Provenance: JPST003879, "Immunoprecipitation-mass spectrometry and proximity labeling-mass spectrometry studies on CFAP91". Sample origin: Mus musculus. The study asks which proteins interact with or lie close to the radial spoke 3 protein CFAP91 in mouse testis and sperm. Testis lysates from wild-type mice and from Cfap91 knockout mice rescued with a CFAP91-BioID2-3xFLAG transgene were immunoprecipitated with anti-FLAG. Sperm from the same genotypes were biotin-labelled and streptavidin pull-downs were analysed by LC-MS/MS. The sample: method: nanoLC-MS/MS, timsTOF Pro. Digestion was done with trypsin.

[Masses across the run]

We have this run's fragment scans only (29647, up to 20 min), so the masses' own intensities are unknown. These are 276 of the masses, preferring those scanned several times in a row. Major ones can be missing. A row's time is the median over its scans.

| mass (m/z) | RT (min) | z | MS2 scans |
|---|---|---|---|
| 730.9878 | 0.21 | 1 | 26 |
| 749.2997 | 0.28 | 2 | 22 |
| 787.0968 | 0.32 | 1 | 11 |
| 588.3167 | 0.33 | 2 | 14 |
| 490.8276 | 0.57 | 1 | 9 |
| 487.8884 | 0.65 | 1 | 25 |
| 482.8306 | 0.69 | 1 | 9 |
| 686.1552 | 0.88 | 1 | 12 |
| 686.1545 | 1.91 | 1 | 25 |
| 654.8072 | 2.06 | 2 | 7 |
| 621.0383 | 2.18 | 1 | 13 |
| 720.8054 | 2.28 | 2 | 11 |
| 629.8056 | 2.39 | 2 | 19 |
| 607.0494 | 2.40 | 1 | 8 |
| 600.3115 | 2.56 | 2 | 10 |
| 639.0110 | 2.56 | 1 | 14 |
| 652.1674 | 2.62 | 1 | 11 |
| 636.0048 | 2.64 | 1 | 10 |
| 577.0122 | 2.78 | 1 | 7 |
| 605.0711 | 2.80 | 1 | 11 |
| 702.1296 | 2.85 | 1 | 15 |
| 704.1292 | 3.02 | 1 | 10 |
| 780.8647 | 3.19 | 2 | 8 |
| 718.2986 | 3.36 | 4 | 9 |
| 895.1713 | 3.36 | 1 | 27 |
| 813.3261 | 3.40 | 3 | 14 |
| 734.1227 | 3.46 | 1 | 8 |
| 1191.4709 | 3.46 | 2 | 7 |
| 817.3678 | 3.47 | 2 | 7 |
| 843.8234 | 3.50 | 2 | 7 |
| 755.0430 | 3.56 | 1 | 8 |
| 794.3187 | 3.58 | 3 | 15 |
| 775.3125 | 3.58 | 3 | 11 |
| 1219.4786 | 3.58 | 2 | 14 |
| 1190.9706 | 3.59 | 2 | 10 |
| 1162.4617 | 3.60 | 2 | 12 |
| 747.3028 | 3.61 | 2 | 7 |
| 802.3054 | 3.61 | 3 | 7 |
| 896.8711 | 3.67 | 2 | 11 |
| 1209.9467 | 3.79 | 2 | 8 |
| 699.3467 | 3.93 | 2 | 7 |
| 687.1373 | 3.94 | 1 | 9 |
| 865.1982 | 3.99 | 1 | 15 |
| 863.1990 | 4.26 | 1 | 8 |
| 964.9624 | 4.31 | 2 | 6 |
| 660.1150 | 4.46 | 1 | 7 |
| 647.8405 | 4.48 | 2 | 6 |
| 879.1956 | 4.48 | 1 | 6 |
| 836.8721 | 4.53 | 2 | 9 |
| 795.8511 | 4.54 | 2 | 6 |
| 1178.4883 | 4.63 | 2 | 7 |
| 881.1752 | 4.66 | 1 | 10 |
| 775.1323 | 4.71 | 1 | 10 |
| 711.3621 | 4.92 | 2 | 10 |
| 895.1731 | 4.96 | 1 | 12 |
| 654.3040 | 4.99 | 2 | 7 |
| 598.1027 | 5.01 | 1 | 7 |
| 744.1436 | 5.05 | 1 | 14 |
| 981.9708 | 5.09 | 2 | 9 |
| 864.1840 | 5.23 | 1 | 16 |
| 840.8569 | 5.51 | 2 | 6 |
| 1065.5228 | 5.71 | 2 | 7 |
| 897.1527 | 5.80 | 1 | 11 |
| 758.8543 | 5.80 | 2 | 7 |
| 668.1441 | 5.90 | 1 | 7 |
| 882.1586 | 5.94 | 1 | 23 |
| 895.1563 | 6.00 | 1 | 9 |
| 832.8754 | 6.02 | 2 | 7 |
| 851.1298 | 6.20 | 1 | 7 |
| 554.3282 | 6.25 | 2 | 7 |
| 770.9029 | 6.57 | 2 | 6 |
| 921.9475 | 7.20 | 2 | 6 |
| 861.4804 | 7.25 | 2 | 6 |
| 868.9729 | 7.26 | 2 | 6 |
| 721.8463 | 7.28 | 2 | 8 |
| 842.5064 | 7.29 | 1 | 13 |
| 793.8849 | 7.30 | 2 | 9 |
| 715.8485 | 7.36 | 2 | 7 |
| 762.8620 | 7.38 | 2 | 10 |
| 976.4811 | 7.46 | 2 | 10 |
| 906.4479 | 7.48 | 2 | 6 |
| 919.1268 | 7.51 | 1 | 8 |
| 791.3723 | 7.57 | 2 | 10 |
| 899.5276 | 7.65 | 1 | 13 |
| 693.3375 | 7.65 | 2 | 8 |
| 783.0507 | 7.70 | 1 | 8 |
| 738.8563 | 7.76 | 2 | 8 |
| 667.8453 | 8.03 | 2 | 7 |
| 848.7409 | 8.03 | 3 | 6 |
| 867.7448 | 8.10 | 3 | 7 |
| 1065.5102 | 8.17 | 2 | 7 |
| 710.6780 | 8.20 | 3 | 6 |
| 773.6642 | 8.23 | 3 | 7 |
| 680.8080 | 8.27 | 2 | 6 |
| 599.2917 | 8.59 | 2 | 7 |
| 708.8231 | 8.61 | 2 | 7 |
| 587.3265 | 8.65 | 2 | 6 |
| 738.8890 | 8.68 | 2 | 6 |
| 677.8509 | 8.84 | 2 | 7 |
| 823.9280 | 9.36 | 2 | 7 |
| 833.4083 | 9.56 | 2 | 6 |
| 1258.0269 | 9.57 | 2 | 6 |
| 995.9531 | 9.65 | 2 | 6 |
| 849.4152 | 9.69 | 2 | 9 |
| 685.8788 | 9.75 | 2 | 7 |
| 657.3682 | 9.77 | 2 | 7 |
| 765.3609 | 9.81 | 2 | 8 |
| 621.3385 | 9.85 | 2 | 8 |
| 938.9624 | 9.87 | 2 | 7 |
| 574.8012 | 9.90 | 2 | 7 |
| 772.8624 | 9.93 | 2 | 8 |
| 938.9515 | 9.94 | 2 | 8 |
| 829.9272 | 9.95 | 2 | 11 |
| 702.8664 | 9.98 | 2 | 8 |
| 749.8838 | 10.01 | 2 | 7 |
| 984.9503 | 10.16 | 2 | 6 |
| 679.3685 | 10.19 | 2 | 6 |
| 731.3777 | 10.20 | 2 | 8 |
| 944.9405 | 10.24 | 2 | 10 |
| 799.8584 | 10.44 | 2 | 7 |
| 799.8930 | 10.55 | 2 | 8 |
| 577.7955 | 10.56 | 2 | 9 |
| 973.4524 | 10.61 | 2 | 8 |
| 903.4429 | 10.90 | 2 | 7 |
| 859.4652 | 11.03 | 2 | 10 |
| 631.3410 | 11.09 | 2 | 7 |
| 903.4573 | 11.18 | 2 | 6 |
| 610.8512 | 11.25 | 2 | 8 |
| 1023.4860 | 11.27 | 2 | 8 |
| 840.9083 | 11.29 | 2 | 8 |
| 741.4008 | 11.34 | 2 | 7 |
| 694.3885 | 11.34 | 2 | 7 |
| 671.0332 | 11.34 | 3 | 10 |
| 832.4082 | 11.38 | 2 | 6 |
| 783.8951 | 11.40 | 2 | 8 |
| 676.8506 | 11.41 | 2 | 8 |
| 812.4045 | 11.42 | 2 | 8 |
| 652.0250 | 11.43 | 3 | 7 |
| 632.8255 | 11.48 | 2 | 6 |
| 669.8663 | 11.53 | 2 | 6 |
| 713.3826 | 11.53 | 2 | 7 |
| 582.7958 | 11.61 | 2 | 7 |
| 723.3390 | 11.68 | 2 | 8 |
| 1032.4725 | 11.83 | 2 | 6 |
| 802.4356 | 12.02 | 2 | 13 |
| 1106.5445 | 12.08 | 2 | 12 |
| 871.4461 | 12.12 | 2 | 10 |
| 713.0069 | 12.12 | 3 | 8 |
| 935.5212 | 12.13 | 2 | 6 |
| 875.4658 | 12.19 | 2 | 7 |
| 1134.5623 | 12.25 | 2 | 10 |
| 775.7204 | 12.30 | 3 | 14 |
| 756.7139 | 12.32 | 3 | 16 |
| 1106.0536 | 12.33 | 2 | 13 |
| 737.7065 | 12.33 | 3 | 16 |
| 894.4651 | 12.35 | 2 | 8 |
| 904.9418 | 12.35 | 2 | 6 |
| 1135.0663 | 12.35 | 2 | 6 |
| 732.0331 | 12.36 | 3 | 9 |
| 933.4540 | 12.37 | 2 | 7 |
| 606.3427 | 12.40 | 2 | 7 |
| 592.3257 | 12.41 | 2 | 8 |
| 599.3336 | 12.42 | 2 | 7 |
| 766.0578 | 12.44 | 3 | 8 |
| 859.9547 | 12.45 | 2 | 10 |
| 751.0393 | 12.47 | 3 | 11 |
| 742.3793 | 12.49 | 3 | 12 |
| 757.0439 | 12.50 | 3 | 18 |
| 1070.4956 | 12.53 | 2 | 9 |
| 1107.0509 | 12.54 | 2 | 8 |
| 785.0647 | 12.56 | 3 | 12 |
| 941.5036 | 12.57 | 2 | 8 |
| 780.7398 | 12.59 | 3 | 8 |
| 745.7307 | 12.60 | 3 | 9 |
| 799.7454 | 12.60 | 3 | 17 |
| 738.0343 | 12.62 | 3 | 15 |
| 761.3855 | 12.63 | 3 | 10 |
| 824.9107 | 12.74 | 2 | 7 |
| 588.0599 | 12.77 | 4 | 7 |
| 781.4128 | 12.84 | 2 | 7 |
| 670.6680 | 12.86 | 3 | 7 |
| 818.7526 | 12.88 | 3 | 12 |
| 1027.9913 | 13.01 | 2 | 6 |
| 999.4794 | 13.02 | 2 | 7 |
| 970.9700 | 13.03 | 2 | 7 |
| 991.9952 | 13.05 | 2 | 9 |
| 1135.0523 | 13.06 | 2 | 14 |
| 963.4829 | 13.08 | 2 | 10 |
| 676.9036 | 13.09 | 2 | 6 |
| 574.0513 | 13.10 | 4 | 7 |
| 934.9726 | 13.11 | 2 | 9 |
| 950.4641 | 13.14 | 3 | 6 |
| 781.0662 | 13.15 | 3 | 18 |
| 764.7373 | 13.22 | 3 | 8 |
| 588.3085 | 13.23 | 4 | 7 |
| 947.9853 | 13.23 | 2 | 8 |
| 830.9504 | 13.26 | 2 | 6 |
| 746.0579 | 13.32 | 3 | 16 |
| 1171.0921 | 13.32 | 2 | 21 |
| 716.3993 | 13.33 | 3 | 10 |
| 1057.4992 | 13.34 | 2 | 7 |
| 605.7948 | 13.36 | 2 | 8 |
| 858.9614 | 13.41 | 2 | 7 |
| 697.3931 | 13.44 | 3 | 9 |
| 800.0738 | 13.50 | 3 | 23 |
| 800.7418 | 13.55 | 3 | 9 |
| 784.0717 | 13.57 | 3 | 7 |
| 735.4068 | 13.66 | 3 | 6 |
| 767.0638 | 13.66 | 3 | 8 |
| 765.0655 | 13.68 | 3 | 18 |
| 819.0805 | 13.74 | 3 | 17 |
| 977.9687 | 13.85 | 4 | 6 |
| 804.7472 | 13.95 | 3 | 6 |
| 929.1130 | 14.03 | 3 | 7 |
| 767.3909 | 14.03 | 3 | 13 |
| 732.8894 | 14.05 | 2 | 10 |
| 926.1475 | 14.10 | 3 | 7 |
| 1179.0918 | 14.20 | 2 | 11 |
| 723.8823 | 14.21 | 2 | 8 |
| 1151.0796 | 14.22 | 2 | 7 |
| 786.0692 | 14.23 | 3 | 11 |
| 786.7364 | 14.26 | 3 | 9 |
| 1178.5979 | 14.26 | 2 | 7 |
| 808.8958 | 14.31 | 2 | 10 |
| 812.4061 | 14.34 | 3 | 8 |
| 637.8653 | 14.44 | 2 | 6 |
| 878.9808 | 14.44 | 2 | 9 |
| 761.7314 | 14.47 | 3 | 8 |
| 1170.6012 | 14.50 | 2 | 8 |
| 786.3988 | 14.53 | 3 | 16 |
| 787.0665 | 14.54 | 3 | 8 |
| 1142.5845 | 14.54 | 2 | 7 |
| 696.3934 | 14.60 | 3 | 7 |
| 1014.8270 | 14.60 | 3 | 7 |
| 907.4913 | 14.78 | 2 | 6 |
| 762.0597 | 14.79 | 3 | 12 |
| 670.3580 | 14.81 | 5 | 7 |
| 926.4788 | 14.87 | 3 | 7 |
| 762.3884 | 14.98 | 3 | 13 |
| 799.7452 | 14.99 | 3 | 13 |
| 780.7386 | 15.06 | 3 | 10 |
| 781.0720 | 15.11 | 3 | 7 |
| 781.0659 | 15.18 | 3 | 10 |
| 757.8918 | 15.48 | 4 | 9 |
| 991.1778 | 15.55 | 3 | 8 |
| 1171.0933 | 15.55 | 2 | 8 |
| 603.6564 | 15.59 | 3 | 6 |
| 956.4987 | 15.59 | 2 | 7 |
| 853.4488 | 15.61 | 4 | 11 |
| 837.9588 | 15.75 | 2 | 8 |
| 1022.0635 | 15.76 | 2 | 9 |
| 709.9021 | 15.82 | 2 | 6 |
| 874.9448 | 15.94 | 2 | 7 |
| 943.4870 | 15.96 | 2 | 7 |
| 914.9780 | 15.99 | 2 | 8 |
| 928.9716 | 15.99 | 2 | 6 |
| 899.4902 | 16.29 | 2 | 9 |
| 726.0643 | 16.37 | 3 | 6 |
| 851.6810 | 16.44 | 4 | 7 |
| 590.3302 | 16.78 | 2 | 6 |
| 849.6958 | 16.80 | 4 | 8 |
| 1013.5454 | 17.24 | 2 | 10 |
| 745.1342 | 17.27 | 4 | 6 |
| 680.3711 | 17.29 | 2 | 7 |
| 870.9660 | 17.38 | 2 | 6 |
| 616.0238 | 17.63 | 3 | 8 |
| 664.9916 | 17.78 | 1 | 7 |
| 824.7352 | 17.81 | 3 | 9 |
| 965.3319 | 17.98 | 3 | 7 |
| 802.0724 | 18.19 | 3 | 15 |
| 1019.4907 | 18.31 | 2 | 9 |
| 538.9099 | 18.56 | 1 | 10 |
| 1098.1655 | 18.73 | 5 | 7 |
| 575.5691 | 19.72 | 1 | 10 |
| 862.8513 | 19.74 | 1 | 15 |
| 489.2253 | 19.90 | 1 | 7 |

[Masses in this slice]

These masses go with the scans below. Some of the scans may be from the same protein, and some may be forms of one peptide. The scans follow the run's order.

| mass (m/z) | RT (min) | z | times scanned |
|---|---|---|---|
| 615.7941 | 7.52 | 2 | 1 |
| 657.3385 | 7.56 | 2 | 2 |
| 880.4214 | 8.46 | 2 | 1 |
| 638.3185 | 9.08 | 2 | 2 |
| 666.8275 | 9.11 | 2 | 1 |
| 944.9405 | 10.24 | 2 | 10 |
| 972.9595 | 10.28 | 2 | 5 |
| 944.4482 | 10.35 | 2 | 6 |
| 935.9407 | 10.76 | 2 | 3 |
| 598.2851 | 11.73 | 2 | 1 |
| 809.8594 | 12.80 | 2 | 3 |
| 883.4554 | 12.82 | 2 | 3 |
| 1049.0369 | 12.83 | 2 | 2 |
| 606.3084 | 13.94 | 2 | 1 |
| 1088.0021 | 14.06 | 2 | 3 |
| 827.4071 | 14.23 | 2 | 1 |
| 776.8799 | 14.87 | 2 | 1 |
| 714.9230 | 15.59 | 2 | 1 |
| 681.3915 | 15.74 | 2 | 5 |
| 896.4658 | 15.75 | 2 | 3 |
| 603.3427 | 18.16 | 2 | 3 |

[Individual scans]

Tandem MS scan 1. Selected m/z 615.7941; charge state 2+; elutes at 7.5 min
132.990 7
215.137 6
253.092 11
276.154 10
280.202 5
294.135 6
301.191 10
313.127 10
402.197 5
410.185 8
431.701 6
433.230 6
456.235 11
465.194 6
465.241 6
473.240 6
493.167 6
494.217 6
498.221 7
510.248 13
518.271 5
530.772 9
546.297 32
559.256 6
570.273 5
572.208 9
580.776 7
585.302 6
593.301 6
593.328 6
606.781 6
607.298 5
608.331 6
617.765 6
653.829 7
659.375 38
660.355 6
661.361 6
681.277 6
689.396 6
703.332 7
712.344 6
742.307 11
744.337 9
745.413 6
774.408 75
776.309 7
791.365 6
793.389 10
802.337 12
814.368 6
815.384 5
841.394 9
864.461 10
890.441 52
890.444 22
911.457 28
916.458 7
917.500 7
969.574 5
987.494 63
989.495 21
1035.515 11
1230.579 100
Peak annotations:
y_5: 546.297
y_6: 659.375
y_7: 774.408
y_8: 911.457
y_8++: 456.235
b_4: 572.208
b_6: 742.307
b_7: 841.394
p-H2O++: 606.781
p: 1230.579
First choice: [+57.0215]-DFHDLGVNTR
Probability correct: 50%
Next best: D[+57.0215]FHDLGVNTR, 15%
Localization is not certain.
Source protein: Piwi-like protein 1 (Piwil1, Q9JMB7), if the peptide is right

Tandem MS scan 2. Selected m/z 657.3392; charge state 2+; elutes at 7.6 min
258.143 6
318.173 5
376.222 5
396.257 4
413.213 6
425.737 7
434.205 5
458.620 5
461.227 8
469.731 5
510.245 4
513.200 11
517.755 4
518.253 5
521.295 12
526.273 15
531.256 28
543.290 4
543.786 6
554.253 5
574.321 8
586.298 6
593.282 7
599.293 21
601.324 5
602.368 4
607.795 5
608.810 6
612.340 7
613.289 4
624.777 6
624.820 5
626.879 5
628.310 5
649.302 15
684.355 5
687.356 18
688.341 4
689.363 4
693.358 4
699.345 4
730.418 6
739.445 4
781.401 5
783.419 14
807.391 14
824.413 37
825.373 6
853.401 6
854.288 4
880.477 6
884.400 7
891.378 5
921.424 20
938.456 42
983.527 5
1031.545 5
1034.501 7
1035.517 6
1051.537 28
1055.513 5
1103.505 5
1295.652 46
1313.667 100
Peak annotations:
y_4: 434.205
y_5: 531.256
y_6: 687.356
y_7: 824.413
y_8: 938.456
y_8++: 469.731
y_9: 1051.537
y_9++: 526.273
b_3: 376.222
b_6: 783.419
b_7: 880.477
y_7-NH3: 807.391
y_8-NH3: 921.424
y_9-NH3: 1034.501
y_9-NH3++: 517.755
y_10-NH3++: 599.293
p: 1313.667
int. LNHR: 521.295
y_9-NH3++ isotope: 518.253
First choice: VYLNHRPPFGN
Probability correct: 99%
Source protein: Cilia- and flagella-associated protein 251 (Cfap251, E9Q743)

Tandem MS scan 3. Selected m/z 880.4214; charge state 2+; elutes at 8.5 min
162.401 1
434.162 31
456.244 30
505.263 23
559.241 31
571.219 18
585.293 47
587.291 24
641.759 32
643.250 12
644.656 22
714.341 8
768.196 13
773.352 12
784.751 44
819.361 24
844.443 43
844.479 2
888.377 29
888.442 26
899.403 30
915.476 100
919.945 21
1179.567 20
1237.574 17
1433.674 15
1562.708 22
Peak annotations:
y_4: 505.263
y_7: 844.443
y_8: 915.476
b_5: 585.293
b_6: 714.341
b_11-H2O: 1237.574
First choice: VVEEQEMAPEITQEK
Probability correct: 90%
Source protein: Cilia and flagella associated protein 61 (Cfap61, A8Y5L4)

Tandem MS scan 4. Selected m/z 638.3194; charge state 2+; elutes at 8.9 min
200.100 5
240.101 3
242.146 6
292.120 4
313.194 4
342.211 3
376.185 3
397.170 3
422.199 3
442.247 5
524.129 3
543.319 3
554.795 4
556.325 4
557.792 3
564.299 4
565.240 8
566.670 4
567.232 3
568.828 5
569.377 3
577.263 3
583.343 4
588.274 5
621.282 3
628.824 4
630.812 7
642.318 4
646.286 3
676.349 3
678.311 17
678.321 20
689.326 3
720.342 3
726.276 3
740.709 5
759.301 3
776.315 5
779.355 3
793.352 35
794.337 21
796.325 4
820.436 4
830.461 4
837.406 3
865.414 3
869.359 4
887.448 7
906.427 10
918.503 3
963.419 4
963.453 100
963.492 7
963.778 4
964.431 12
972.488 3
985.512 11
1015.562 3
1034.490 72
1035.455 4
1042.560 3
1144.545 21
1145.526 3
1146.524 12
Peak annotations:
y_4: 565.240
y_5: 678.321
y_6: 793.352
y_7: 906.427
y_8: 963.453
y_9: 1034.490
b_2: 242.146
y_6-NH3: 776.315
y_10-H2O: 1144.545
y_10-NH3: 1145.526
First choice: LQAGIDLC[+57.0215]ETR
Probability correct: 99%
Source protein: Isoaspartyl peptidase/L-asparaginase (Asrgl1, Q8C0M9)

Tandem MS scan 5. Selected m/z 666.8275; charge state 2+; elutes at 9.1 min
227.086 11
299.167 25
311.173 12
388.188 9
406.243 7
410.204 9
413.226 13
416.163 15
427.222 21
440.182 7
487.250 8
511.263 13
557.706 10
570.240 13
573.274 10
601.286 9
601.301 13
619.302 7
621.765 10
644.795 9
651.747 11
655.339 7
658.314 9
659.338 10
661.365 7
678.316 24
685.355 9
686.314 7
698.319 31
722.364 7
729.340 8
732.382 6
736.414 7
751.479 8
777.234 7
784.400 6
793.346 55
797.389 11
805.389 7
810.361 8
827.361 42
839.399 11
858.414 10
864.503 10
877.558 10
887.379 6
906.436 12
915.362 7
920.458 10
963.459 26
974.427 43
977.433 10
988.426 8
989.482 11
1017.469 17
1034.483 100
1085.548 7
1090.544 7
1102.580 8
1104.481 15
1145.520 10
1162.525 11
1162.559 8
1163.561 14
Compared with scan 4, this peptide measures about 57.02 Da heavier. The peaks in common include that scan's y_5, y_6, y_7, y_8 and y_9. Moved by the same mass: that scan's b_2 to 299.167.
Peak annotations:
y_5: 678.316
y_6: 793.346
y_7: 906.436
y_8: 963.459
y_9: 1034.483
y_10: 1162.559
b_2: 299.167
b_4: 427.222
b_6: 655.339
y_3-NH3: 388.188
y_9-NH3: 1017.469
y_10-NH3: 1145.520
y_10-NH3++: 573.274
b_4-NH3: 410.204
p-NH3++: 658.314
First choice: [+57.0215]-LQAGIDLC[+57.0215]ETR
Probability correct: 85%
Source protein: Isoaspartyl peptidase/L-asparaginase (Asrgl1, Q8C0M9)

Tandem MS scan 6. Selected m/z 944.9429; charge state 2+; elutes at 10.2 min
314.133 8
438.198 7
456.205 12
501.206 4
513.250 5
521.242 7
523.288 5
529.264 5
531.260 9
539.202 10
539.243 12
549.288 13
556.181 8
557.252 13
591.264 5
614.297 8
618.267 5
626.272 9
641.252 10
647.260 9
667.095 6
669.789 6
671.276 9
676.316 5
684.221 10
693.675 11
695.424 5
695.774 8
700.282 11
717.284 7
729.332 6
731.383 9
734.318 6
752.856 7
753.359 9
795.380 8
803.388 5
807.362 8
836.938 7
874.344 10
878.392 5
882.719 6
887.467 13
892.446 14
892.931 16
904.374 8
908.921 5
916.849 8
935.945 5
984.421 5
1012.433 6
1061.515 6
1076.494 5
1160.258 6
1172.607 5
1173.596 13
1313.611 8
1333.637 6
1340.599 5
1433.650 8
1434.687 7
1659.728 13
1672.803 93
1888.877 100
Peak annotations:
y_7: 887.467
y_10: 1172.607
y_12: 1433.650
y_13++: 752.856
y_15: 1672.803
b_3: 314.133
b_5: 456.205
b_6: 557.252
b_7: 717.284
y_4-NH3: 531.260
y_16-NH3++: 892.931
b_5-H2O: 438.198
b_6-H2O: 539.243
b_10-H2O: 984.421
p-H2O++: 935.945
p: 1888.877
int. PAATC[+57.0215]I: 614.297
y_13++ isotope: 753.359
First choice: SEPAATC[+57.0215]IN[+0.9840]GPEIC[+57.0215]LQK
Probability correct: 75%
Source protein: Cilia- and flagella-associated protein 251 (Cfap251, E9Q743), if the peptide is right

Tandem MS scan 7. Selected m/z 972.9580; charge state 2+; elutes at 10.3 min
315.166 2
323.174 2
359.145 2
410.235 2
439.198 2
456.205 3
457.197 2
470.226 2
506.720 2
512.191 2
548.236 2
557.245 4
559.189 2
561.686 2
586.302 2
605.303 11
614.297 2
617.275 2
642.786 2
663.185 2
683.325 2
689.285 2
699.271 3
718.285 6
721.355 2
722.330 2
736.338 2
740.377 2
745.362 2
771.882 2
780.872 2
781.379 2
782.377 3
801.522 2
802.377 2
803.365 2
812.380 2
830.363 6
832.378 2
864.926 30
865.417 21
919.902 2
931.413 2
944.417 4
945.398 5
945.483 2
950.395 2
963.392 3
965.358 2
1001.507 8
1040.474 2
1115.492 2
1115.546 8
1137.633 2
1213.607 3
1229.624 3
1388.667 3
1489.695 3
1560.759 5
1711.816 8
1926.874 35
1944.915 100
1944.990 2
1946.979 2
Peak annotations: none
First choice: not identified

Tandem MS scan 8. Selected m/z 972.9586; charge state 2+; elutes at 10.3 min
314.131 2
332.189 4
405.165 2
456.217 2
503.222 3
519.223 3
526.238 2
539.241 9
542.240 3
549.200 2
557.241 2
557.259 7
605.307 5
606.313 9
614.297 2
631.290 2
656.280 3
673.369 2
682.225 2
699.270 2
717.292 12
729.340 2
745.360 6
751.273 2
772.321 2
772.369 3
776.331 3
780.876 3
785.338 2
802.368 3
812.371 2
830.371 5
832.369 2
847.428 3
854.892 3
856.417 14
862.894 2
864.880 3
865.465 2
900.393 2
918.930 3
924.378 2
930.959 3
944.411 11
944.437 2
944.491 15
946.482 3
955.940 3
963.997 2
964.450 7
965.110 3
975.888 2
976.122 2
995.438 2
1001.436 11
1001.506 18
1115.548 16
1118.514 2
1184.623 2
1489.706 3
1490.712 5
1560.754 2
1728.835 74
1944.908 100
Peak annotations: none
First choice: none found

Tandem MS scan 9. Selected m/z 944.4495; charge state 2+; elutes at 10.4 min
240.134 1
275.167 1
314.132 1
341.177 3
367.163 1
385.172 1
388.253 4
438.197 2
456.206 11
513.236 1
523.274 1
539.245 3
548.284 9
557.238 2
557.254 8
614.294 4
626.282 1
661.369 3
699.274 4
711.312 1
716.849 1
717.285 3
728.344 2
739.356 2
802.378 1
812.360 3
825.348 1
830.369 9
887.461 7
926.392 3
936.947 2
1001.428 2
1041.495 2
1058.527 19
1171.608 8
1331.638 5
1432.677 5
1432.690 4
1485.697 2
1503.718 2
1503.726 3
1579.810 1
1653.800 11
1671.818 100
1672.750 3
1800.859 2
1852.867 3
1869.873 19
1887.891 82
Peak annotations:
y_2: 275.167
y_3: 388.253
y_4: 548.284
y_5: 661.369
y_7: 887.461
y_9: 1058.527
y_10: 1171.608
y_11: 1331.638
y_12: 1432.690
y_12++: 716.849
y_13: 1503.726
y_15: 1671.818
y_16: 1800.859
b_3: 314.132
b_4: 385.172
b_5: 456.206
b_6: 557.254
b_7: 717.285
b_8: 830.369
b_10: 1001.428
y_9-NH3: 1041.495
y_13-H2O: 1485.697
y_15-H2O: 1653.800
b_4-H2O: 367.163
b_5-H2O: 438.197
b_6-H2O: 539.245
b_7-H2O: 699.274
b_8-H2O: 812.360
b_9-H2O: 926.392
a_8: 802.378
p: 1887.891
int. PAA: 240.134
int. PAATC[+57.0215]I: 614.294
First choice: SEPAATC[+57.0215]INGPEIC[+57.0215]LQK
Probability correct: 99%
Source protein: Cilia- and flagella-associated protein 251 (Cfap251, E9Q743)

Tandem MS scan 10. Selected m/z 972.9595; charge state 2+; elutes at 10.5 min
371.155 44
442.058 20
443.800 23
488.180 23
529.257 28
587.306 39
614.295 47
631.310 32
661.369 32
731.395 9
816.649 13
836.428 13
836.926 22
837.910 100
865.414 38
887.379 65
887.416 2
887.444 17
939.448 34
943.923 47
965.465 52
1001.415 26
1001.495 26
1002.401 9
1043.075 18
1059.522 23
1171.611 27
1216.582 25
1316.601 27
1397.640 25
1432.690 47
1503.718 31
Against scan 9, this peptide measures about 57.02 Da heavier. Shared peaks include that scan's y_5, y_10, y_12 and y_13. Moved by the same mass: scan 9's b_3 to 371.155, b_8 to 887.379.
Peak annotations:
y_5: 661.369
y_10: 1171.611
y_12: 1432.690
y_13: 1503.718
b_3: 371.155
b_8: 887.379
b_13: 1397.640
int. PAATC[+57.0215]I: 614.295
First choice: [+57.0215]-SEPAATC[+57.0215]INGPEIC[+57.0215]LQK
Probability correct: 75%
Source protein: Cilia- and flagella-associated protein 251 (Cfap251, E9Q743), if the peptide is right

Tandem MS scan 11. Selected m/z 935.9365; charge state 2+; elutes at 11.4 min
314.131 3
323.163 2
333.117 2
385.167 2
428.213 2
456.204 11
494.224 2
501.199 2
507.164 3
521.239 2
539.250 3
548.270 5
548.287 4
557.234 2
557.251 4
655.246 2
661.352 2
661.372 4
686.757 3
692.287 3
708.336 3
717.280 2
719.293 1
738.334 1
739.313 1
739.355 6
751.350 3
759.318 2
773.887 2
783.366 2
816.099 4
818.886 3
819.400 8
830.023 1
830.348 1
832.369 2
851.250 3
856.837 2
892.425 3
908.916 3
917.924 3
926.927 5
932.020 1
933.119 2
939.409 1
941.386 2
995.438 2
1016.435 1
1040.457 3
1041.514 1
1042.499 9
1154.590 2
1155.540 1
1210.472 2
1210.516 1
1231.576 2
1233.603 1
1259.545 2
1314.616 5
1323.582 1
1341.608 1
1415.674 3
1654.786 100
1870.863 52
Compared with scan 9, this peptide measures about 17.03 Da lighter. The peaks in common include scan 9's b_3, b_4, b_5, b_6, b_7, y_4 and y_5. Shifted by that mass, divided by the ion's charge: scan 9's y_9 to 1041.514, y_10 to 1154.590, y_11 to 1314.616, y_12 to 1415.674, y_12++ to 708.336.
Peak annotations:
y_4: 548.287
y_5: 661.372
y_9: 1041.514
y_10: 1154.590
y_11: 1314.616
y_12: 1415.674
y_12++: 708.336
y_15: 1654.786
y_16++: 892.425
b_3: 314.131
b_4: 385.167
b_5: 456.204
b_6: 557.251
b_7: 717.280
b_12: 1210.516
b_13: 1323.582
y_15-H2O++: 818.886
y_15-NH3++: 819.400
b_6-H2O: 539.250
a_5: 428.213
p-H2O++: 926.927
p: 1870.863
First choice: SEPAATC[+57.0215]IN[-17.0265]GPEIC[+57.0215]LQK
Probability correct: 70%
Source protein: Cilia- and flagella-associated protein 251 (Cfap251, E9Q743), if the peptide is right

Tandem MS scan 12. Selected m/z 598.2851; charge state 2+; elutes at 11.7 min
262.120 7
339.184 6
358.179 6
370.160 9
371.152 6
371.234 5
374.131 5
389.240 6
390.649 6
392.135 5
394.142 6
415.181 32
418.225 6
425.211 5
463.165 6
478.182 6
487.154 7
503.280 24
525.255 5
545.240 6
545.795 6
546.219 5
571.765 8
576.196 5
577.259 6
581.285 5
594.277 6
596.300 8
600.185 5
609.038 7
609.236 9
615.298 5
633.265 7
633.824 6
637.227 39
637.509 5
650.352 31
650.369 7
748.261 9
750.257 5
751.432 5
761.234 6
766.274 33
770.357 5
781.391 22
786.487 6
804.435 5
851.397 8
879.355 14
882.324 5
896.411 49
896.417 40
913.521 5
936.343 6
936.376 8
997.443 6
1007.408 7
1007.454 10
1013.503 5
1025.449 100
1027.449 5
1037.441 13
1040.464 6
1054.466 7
Peak annotations:
y_3: 389.240
y_4: 503.280
y_5: 650.352
y_6: 781.391
y_7: 896.417
y_8: 1025.449
b_3: 415.181
b_4: 546.219
b_7: 936.376
y_3-H2O: 371.234
y_8-H2O: 1007.454
int. DMF: 394.142
First choice: [+57.0215]-IEDMFNEIK
Probability correct: 90%
Source protein: Cilia- and flagella-associated protein 251 (Cfap251, E9Q743)

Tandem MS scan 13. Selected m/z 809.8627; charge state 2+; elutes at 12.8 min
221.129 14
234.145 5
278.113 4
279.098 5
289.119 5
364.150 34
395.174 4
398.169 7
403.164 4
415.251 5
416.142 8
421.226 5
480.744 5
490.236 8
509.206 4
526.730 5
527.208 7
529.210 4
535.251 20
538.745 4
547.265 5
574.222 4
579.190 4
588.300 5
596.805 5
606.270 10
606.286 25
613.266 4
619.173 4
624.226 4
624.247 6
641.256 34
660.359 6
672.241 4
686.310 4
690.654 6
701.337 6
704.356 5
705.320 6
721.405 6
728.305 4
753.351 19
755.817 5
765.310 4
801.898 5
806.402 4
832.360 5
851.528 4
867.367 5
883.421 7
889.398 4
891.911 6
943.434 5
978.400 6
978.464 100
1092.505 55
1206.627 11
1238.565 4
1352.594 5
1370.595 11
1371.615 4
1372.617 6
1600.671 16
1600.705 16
Peak annotations:
y_2: 234.145
y_4: 535.251
y_5: 606.286
y_6: 753.351
y_8: 978.464
y_9: 1092.505
y_11: 1370.595
b_3: 364.150
b_4: 527.208
b_5: 641.256
y_10-NH3: 1238.565
y_11-H2O: 1352.594
b_4-H2O: 509.206
b_5-NH3: 624.226
a_2: 221.129
int. YN: 278.113
int. DY: 279.098
First choice: TFDYNPQFADWSK
Probability correct: 99%
Source protein: Piwi-like protein 1 (Piwil1, Q9JMB7)

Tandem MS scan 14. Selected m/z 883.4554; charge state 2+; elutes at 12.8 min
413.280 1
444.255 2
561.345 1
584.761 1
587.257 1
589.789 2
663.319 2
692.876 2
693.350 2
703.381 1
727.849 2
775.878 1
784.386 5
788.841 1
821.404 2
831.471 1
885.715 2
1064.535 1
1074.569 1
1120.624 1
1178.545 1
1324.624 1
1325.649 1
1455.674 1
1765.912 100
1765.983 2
Peak annotations:
y_5: 693.350
y_6: 821.404
y_8: 1064.535
y_9++: 589.789
y_10: 1325.649
y_10++: 663.319
y_11++: 727.849
y_12++: 784.386
y_12-NH3++: 775.878
First choice: VVIEFNKDQLEEFR
Probability correct: 90%
Source protein: Myosin light chain 6B (Myl6b, Q8CI43)

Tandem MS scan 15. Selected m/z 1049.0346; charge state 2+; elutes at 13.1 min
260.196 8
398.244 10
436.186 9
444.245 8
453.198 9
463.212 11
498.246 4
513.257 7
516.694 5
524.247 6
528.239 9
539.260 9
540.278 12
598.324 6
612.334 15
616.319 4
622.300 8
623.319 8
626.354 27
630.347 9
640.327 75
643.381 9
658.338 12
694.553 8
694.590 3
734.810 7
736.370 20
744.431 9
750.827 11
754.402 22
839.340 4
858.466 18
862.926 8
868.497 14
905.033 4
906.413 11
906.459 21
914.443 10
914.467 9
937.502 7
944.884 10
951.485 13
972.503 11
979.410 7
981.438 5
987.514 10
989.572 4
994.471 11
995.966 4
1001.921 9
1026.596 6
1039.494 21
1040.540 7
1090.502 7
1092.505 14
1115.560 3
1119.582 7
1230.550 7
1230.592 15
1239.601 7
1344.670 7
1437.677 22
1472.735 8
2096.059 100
Peak annotations:
y_2: 260.196
y_6: 744.431
y_7: 858.466
y_8: 987.514
y_9: 1115.560
y_10: 1230.592
y_12++: 736.370
y_15++: 914.467
b_3: 398.244
b_4: 513.257
b_5: 626.354
b_6: 754.402
b_10: 1239.601
p-NH3++: 1040.540
First choice: [+57.0215]-VLQDLQLDQENQQDLLK
Probability correct: 75%
Source protein: Leucine zipper transcription factor-like protein 1 (Lztfl1, Q9JHQ5), if the peptide is right

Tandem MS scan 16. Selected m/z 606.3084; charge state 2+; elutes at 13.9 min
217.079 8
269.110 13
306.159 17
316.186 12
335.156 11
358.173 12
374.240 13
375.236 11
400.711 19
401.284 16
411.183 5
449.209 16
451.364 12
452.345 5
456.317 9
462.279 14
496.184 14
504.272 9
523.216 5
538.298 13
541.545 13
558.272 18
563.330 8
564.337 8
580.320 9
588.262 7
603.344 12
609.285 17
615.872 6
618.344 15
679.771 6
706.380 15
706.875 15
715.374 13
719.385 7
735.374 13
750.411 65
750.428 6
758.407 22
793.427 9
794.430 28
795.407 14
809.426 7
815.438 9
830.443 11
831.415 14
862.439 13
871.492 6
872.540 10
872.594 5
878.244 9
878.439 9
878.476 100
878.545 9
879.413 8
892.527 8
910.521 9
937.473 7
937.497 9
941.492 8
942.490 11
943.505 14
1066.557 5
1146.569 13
Peak annotations:
y_3: 375.236
y_4: 504.272
y_5: 603.344
y_6: 750.411
y_7: 878.476
b_4: 609.285
a_2: 306.159
First choice: FWQFVETVR
Probability correct: 99%
Source protein: UDP-glucose:glycoprotein glucosyltransferase 1 (Uggt2, E9Q4X2)

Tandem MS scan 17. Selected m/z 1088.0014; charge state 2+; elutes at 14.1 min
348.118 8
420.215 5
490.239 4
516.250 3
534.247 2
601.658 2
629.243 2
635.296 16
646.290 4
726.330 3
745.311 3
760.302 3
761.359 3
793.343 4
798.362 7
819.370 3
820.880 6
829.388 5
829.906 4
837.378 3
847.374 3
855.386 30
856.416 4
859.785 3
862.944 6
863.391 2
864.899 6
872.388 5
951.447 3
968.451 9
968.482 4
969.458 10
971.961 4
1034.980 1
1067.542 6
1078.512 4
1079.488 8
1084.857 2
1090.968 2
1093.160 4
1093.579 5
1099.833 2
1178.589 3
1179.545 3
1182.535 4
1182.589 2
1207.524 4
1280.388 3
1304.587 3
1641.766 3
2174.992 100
Peak annotations:
y_4: 420.215
y_5: 534.247
y_6: 635.296
y_7: 798.362
y_8: 855.386
y_9: 968.482
y_10: 1067.542
y_15++: 829.388
y_18++: 971.961
b_3: 348.118
b_6: 646.290
b_8: 847.374
b_11: 1207.524
b_15: 1641.766
y_5-H2O: 516.250
y_8-H2O: 837.378
y_9-NH3: 951.447
y_15-NH3++: 820.880
a_8: 819.370
a_11: 1179.545
p-NH3++: 1079.488
p: 2174.992
First choice: TMDGIQNSFNVLGYTNSEGK
Probability correct: 99%
Source protein: Cilia- and flagella-associated protein 251 (Cfap251, E9Q743)

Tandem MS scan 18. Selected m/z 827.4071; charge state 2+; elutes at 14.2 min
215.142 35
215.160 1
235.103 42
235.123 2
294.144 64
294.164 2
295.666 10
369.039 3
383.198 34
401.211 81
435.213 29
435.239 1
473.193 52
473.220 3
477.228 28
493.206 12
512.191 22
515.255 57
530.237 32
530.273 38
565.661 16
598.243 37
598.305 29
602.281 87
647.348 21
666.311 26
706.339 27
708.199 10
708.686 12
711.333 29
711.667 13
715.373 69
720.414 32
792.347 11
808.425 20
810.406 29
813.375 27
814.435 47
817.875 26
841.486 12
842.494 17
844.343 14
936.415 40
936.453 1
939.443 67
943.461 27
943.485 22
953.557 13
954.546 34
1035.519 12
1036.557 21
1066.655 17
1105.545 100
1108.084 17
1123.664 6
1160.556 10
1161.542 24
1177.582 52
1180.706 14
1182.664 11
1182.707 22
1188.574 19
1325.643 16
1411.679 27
Peak annotations: none
First choice: no peptide assigned

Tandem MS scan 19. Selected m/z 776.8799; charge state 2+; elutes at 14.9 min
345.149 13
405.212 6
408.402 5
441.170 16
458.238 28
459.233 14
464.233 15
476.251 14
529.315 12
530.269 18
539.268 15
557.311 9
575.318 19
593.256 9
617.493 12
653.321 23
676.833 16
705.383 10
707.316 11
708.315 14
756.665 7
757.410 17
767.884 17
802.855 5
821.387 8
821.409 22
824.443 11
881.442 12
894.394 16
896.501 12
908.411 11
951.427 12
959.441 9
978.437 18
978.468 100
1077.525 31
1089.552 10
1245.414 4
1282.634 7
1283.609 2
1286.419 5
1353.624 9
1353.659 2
Peak annotations:
y_4: 464.233
y_6: 707.316
y_9: 978.468
y_10: 1077.525
y_10++: 539.268
y_13++: 676.833
b_5: 476.251
b_6: 575.318
b_11: 1089.552
y_10-H2O++: 530.269
b_5-H2O: 458.238
b_6-H2O: 557.311
p-H2O++: 767.884
int. FVAS: 405.212
First choice: SIAGFVASINEGMTR
Probability correct: 90%
Source protein: Piwi-like protein 1 (Piwil1, Q9JMB7)

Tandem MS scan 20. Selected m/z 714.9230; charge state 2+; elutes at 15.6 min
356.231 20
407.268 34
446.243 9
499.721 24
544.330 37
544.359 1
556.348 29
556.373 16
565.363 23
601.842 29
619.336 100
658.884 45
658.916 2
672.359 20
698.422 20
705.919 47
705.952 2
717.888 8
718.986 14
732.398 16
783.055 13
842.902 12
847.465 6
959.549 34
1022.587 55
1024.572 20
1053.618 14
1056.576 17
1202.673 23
Peak annotations:
y_3: 407.268
y_5: 619.336
y_8: 959.549
y_9++: 544.330
y_10: 1202.673
y_10++: 601.842
b_9: 1022.587
b_5-H2O: 565.363
p-H2O++: 705.919
int. KIN: 356.231
First choice: LIDKINLPDFLK
Probability correct: 90%
Source protein: Cilia- and flagella-associated protein 251 (Cfap251, E9Q743)

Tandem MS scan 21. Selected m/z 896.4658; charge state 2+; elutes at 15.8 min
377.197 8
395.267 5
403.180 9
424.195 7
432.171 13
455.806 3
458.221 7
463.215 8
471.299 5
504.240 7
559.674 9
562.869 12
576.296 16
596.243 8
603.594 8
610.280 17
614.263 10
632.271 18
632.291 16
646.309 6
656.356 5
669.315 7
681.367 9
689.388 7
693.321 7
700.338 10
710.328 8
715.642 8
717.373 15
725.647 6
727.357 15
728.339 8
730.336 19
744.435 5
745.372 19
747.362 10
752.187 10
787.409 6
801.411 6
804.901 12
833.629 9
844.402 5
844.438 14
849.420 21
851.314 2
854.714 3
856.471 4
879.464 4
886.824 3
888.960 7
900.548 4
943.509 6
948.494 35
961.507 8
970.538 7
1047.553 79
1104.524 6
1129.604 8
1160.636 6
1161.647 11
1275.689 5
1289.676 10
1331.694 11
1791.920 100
Peak annotations:
y_6: 689.388
y_7: 849.420
y_8: 948.494
y_9: 1047.553
y_10: 1160.636
b_4: 403.180
b_6: 632.291
b_7: 745.372
b_8: 844.438
b_9: 943.509
y_14-H2O++: 787.409
b_7-H2O: 727.357
b_7-NH3: 728.339
a_7: 717.373
p: 1791.920
int. SDTQ: 432.171
int. DTQI: 458.221
First choice: VTSDTQIVVC[+57.0215]LLSSNR
Probability correct: 90%
Source protein: Piwi-like protein 1 (Piwil1, Q9JMB7)

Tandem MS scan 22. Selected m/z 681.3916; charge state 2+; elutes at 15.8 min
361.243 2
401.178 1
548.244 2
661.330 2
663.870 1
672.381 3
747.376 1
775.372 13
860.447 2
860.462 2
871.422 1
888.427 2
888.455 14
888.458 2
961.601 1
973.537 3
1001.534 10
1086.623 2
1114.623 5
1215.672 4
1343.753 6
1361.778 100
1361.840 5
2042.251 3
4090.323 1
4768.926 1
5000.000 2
Peak annotations:
y_3: 361.243
y_8: 961.601
b_3: 401.178
b_4: 548.244
b_5: 661.330
b_6: 775.372
b_7: 888.458
b_8: 1001.534
b_9: 1114.623
b_10: 1215.672
b_7-NH3: 871.422
a_6: 747.376
a_7: 860.462
a_9: 1086.623
p-H2O++: 672.381
p: 1361.778
First choice: REDFLNLLLTK
Probability correct: 99%
Source protein: Cilia- and flagella-associated protein 251 (Cfap251, E9Q743)

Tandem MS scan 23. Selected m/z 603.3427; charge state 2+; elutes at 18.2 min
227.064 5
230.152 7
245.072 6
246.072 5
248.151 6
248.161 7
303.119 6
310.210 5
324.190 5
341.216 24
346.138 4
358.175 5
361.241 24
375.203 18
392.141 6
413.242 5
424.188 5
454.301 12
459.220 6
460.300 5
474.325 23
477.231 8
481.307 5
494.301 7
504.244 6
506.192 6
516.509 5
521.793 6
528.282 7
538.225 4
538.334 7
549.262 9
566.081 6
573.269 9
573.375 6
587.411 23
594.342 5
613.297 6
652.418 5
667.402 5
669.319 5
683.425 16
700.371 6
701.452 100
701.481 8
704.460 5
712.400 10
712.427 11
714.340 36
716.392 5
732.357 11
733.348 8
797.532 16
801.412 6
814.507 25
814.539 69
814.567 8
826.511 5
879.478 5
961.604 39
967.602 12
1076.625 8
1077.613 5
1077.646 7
Against scan 22, the neutral mass is about 156.10 Da lighter. Shared peaks include scan 22's y_3 and y_8. Shifted by that mass: scan 22's b_4 to 392.141 (b_3 here), b_7 to 732.357 (b_6 here).
Peak annotations:
y_2: 248.161
y_3: 361.241
y_4: 474.325
y_5: 587.411
y_6: 701.452
y_7: 814.539
y_8: 961.604
y_8++: 481.307
y_9: 1076.625
b_2: 245.072
b_3: 392.141
b_6: 732.357
y_2-H2O: 230.152
b_2-H2O: 227.064
b_6-H2O: 714.340
p-H2O++: 594.342
int. LNL: 341.216
int. FLN: 375.203
int. LNLL: 454.301
First choice: EDFLNLLLTK
Probability correct: 99%
Source protein: Cilia- and flagella-associated protein 251 (Cfap251, E9Q743)

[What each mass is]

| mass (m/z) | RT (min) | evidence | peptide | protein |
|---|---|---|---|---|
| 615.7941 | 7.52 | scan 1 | [+57.0215]-DFHDLGVNTR (only a guess) | Piwil1, if the peptide is right |
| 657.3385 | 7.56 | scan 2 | VYLNHRPPFGN | Cfap251 |
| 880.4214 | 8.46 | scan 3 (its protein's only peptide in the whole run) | VVEEQEMAPEITQEK | Cfap61 (rests on one peptide) |
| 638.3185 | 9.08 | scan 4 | LQAGIDLC[+57.0215]ETR | Asrgl1 |
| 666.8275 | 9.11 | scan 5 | [+57.0215]-LQAGIDLC[+57.0215]ETR | Asrgl1 |
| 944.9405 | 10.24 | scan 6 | SEPAATC[+57.0215]IN[+0.9840]GPEIC[+57.0215]LQK (uncertain) | Cfap251, if the peptide is right |
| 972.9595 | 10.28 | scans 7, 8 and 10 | [+57.0215]-SEPAATC[+57.0215]INGPEIC[+57.0215]LQK (uncertain) | Cfap251, if the peptide is right |
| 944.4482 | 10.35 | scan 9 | SEPAATC[+57.0215]INGPEIC[+57.0215]LQK | Cfap251 |
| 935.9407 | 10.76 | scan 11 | SEPAATC[+57.0215]IN[-17.0265]GPEIC[+57.0215]LQK (uncertain) | Cfap251, if the peptide is right |
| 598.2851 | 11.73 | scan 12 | [+57.0215]-IEDMFNEIK | Cfap251 |
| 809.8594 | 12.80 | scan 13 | TFDYNPQFADWSK | Piwil1 |
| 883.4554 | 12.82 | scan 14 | VVIEFNKDQLEEFR | Myl6b |
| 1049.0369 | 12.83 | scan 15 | [+57.0215]-VLQDLQLDQENQQDLLK (uncertain) | Lztfl1, if the peptide is right |
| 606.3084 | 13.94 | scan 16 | FWQFVETVR | Uggt2 |
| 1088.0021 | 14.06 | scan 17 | TMDGIQNSFNVLGYTNSEGK | Cfap251 |
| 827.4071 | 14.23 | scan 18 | unlabelled | - |
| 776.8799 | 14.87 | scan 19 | SIAGFVASINEGMTR | Piwil1 |
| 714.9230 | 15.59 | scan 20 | LIDKINLPDFLK | Cfap251 |
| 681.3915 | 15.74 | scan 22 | REDFLNLLLTK | Cfap251 |
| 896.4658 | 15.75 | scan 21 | VTSDTQIVVC[+57.0215]LLSSNR | Piwil1 |
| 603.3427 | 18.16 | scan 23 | EDFLNLLLTK | Cfap251 |

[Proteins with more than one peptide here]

- Scans 2, 9, 12, 17, 20, 22 and 23: 7 peptides of Cilia- and flagella-associated protein 251 (Cfap251, E9Q743). These scans cover residues 1153-1161, 1171-1213, 1218-1228 and 1254-1270 of its 1299 residues. Scans 6, 10 and 11 may belong here too.
- Scans 13, 19 and 21: 3 peptides of Piwi-like protein 1 (Piwil1, Q9JMB7). These scans cover residues 469-481, 550-565 and 644-658 of its 862 residues. Scan 1 may belong here too.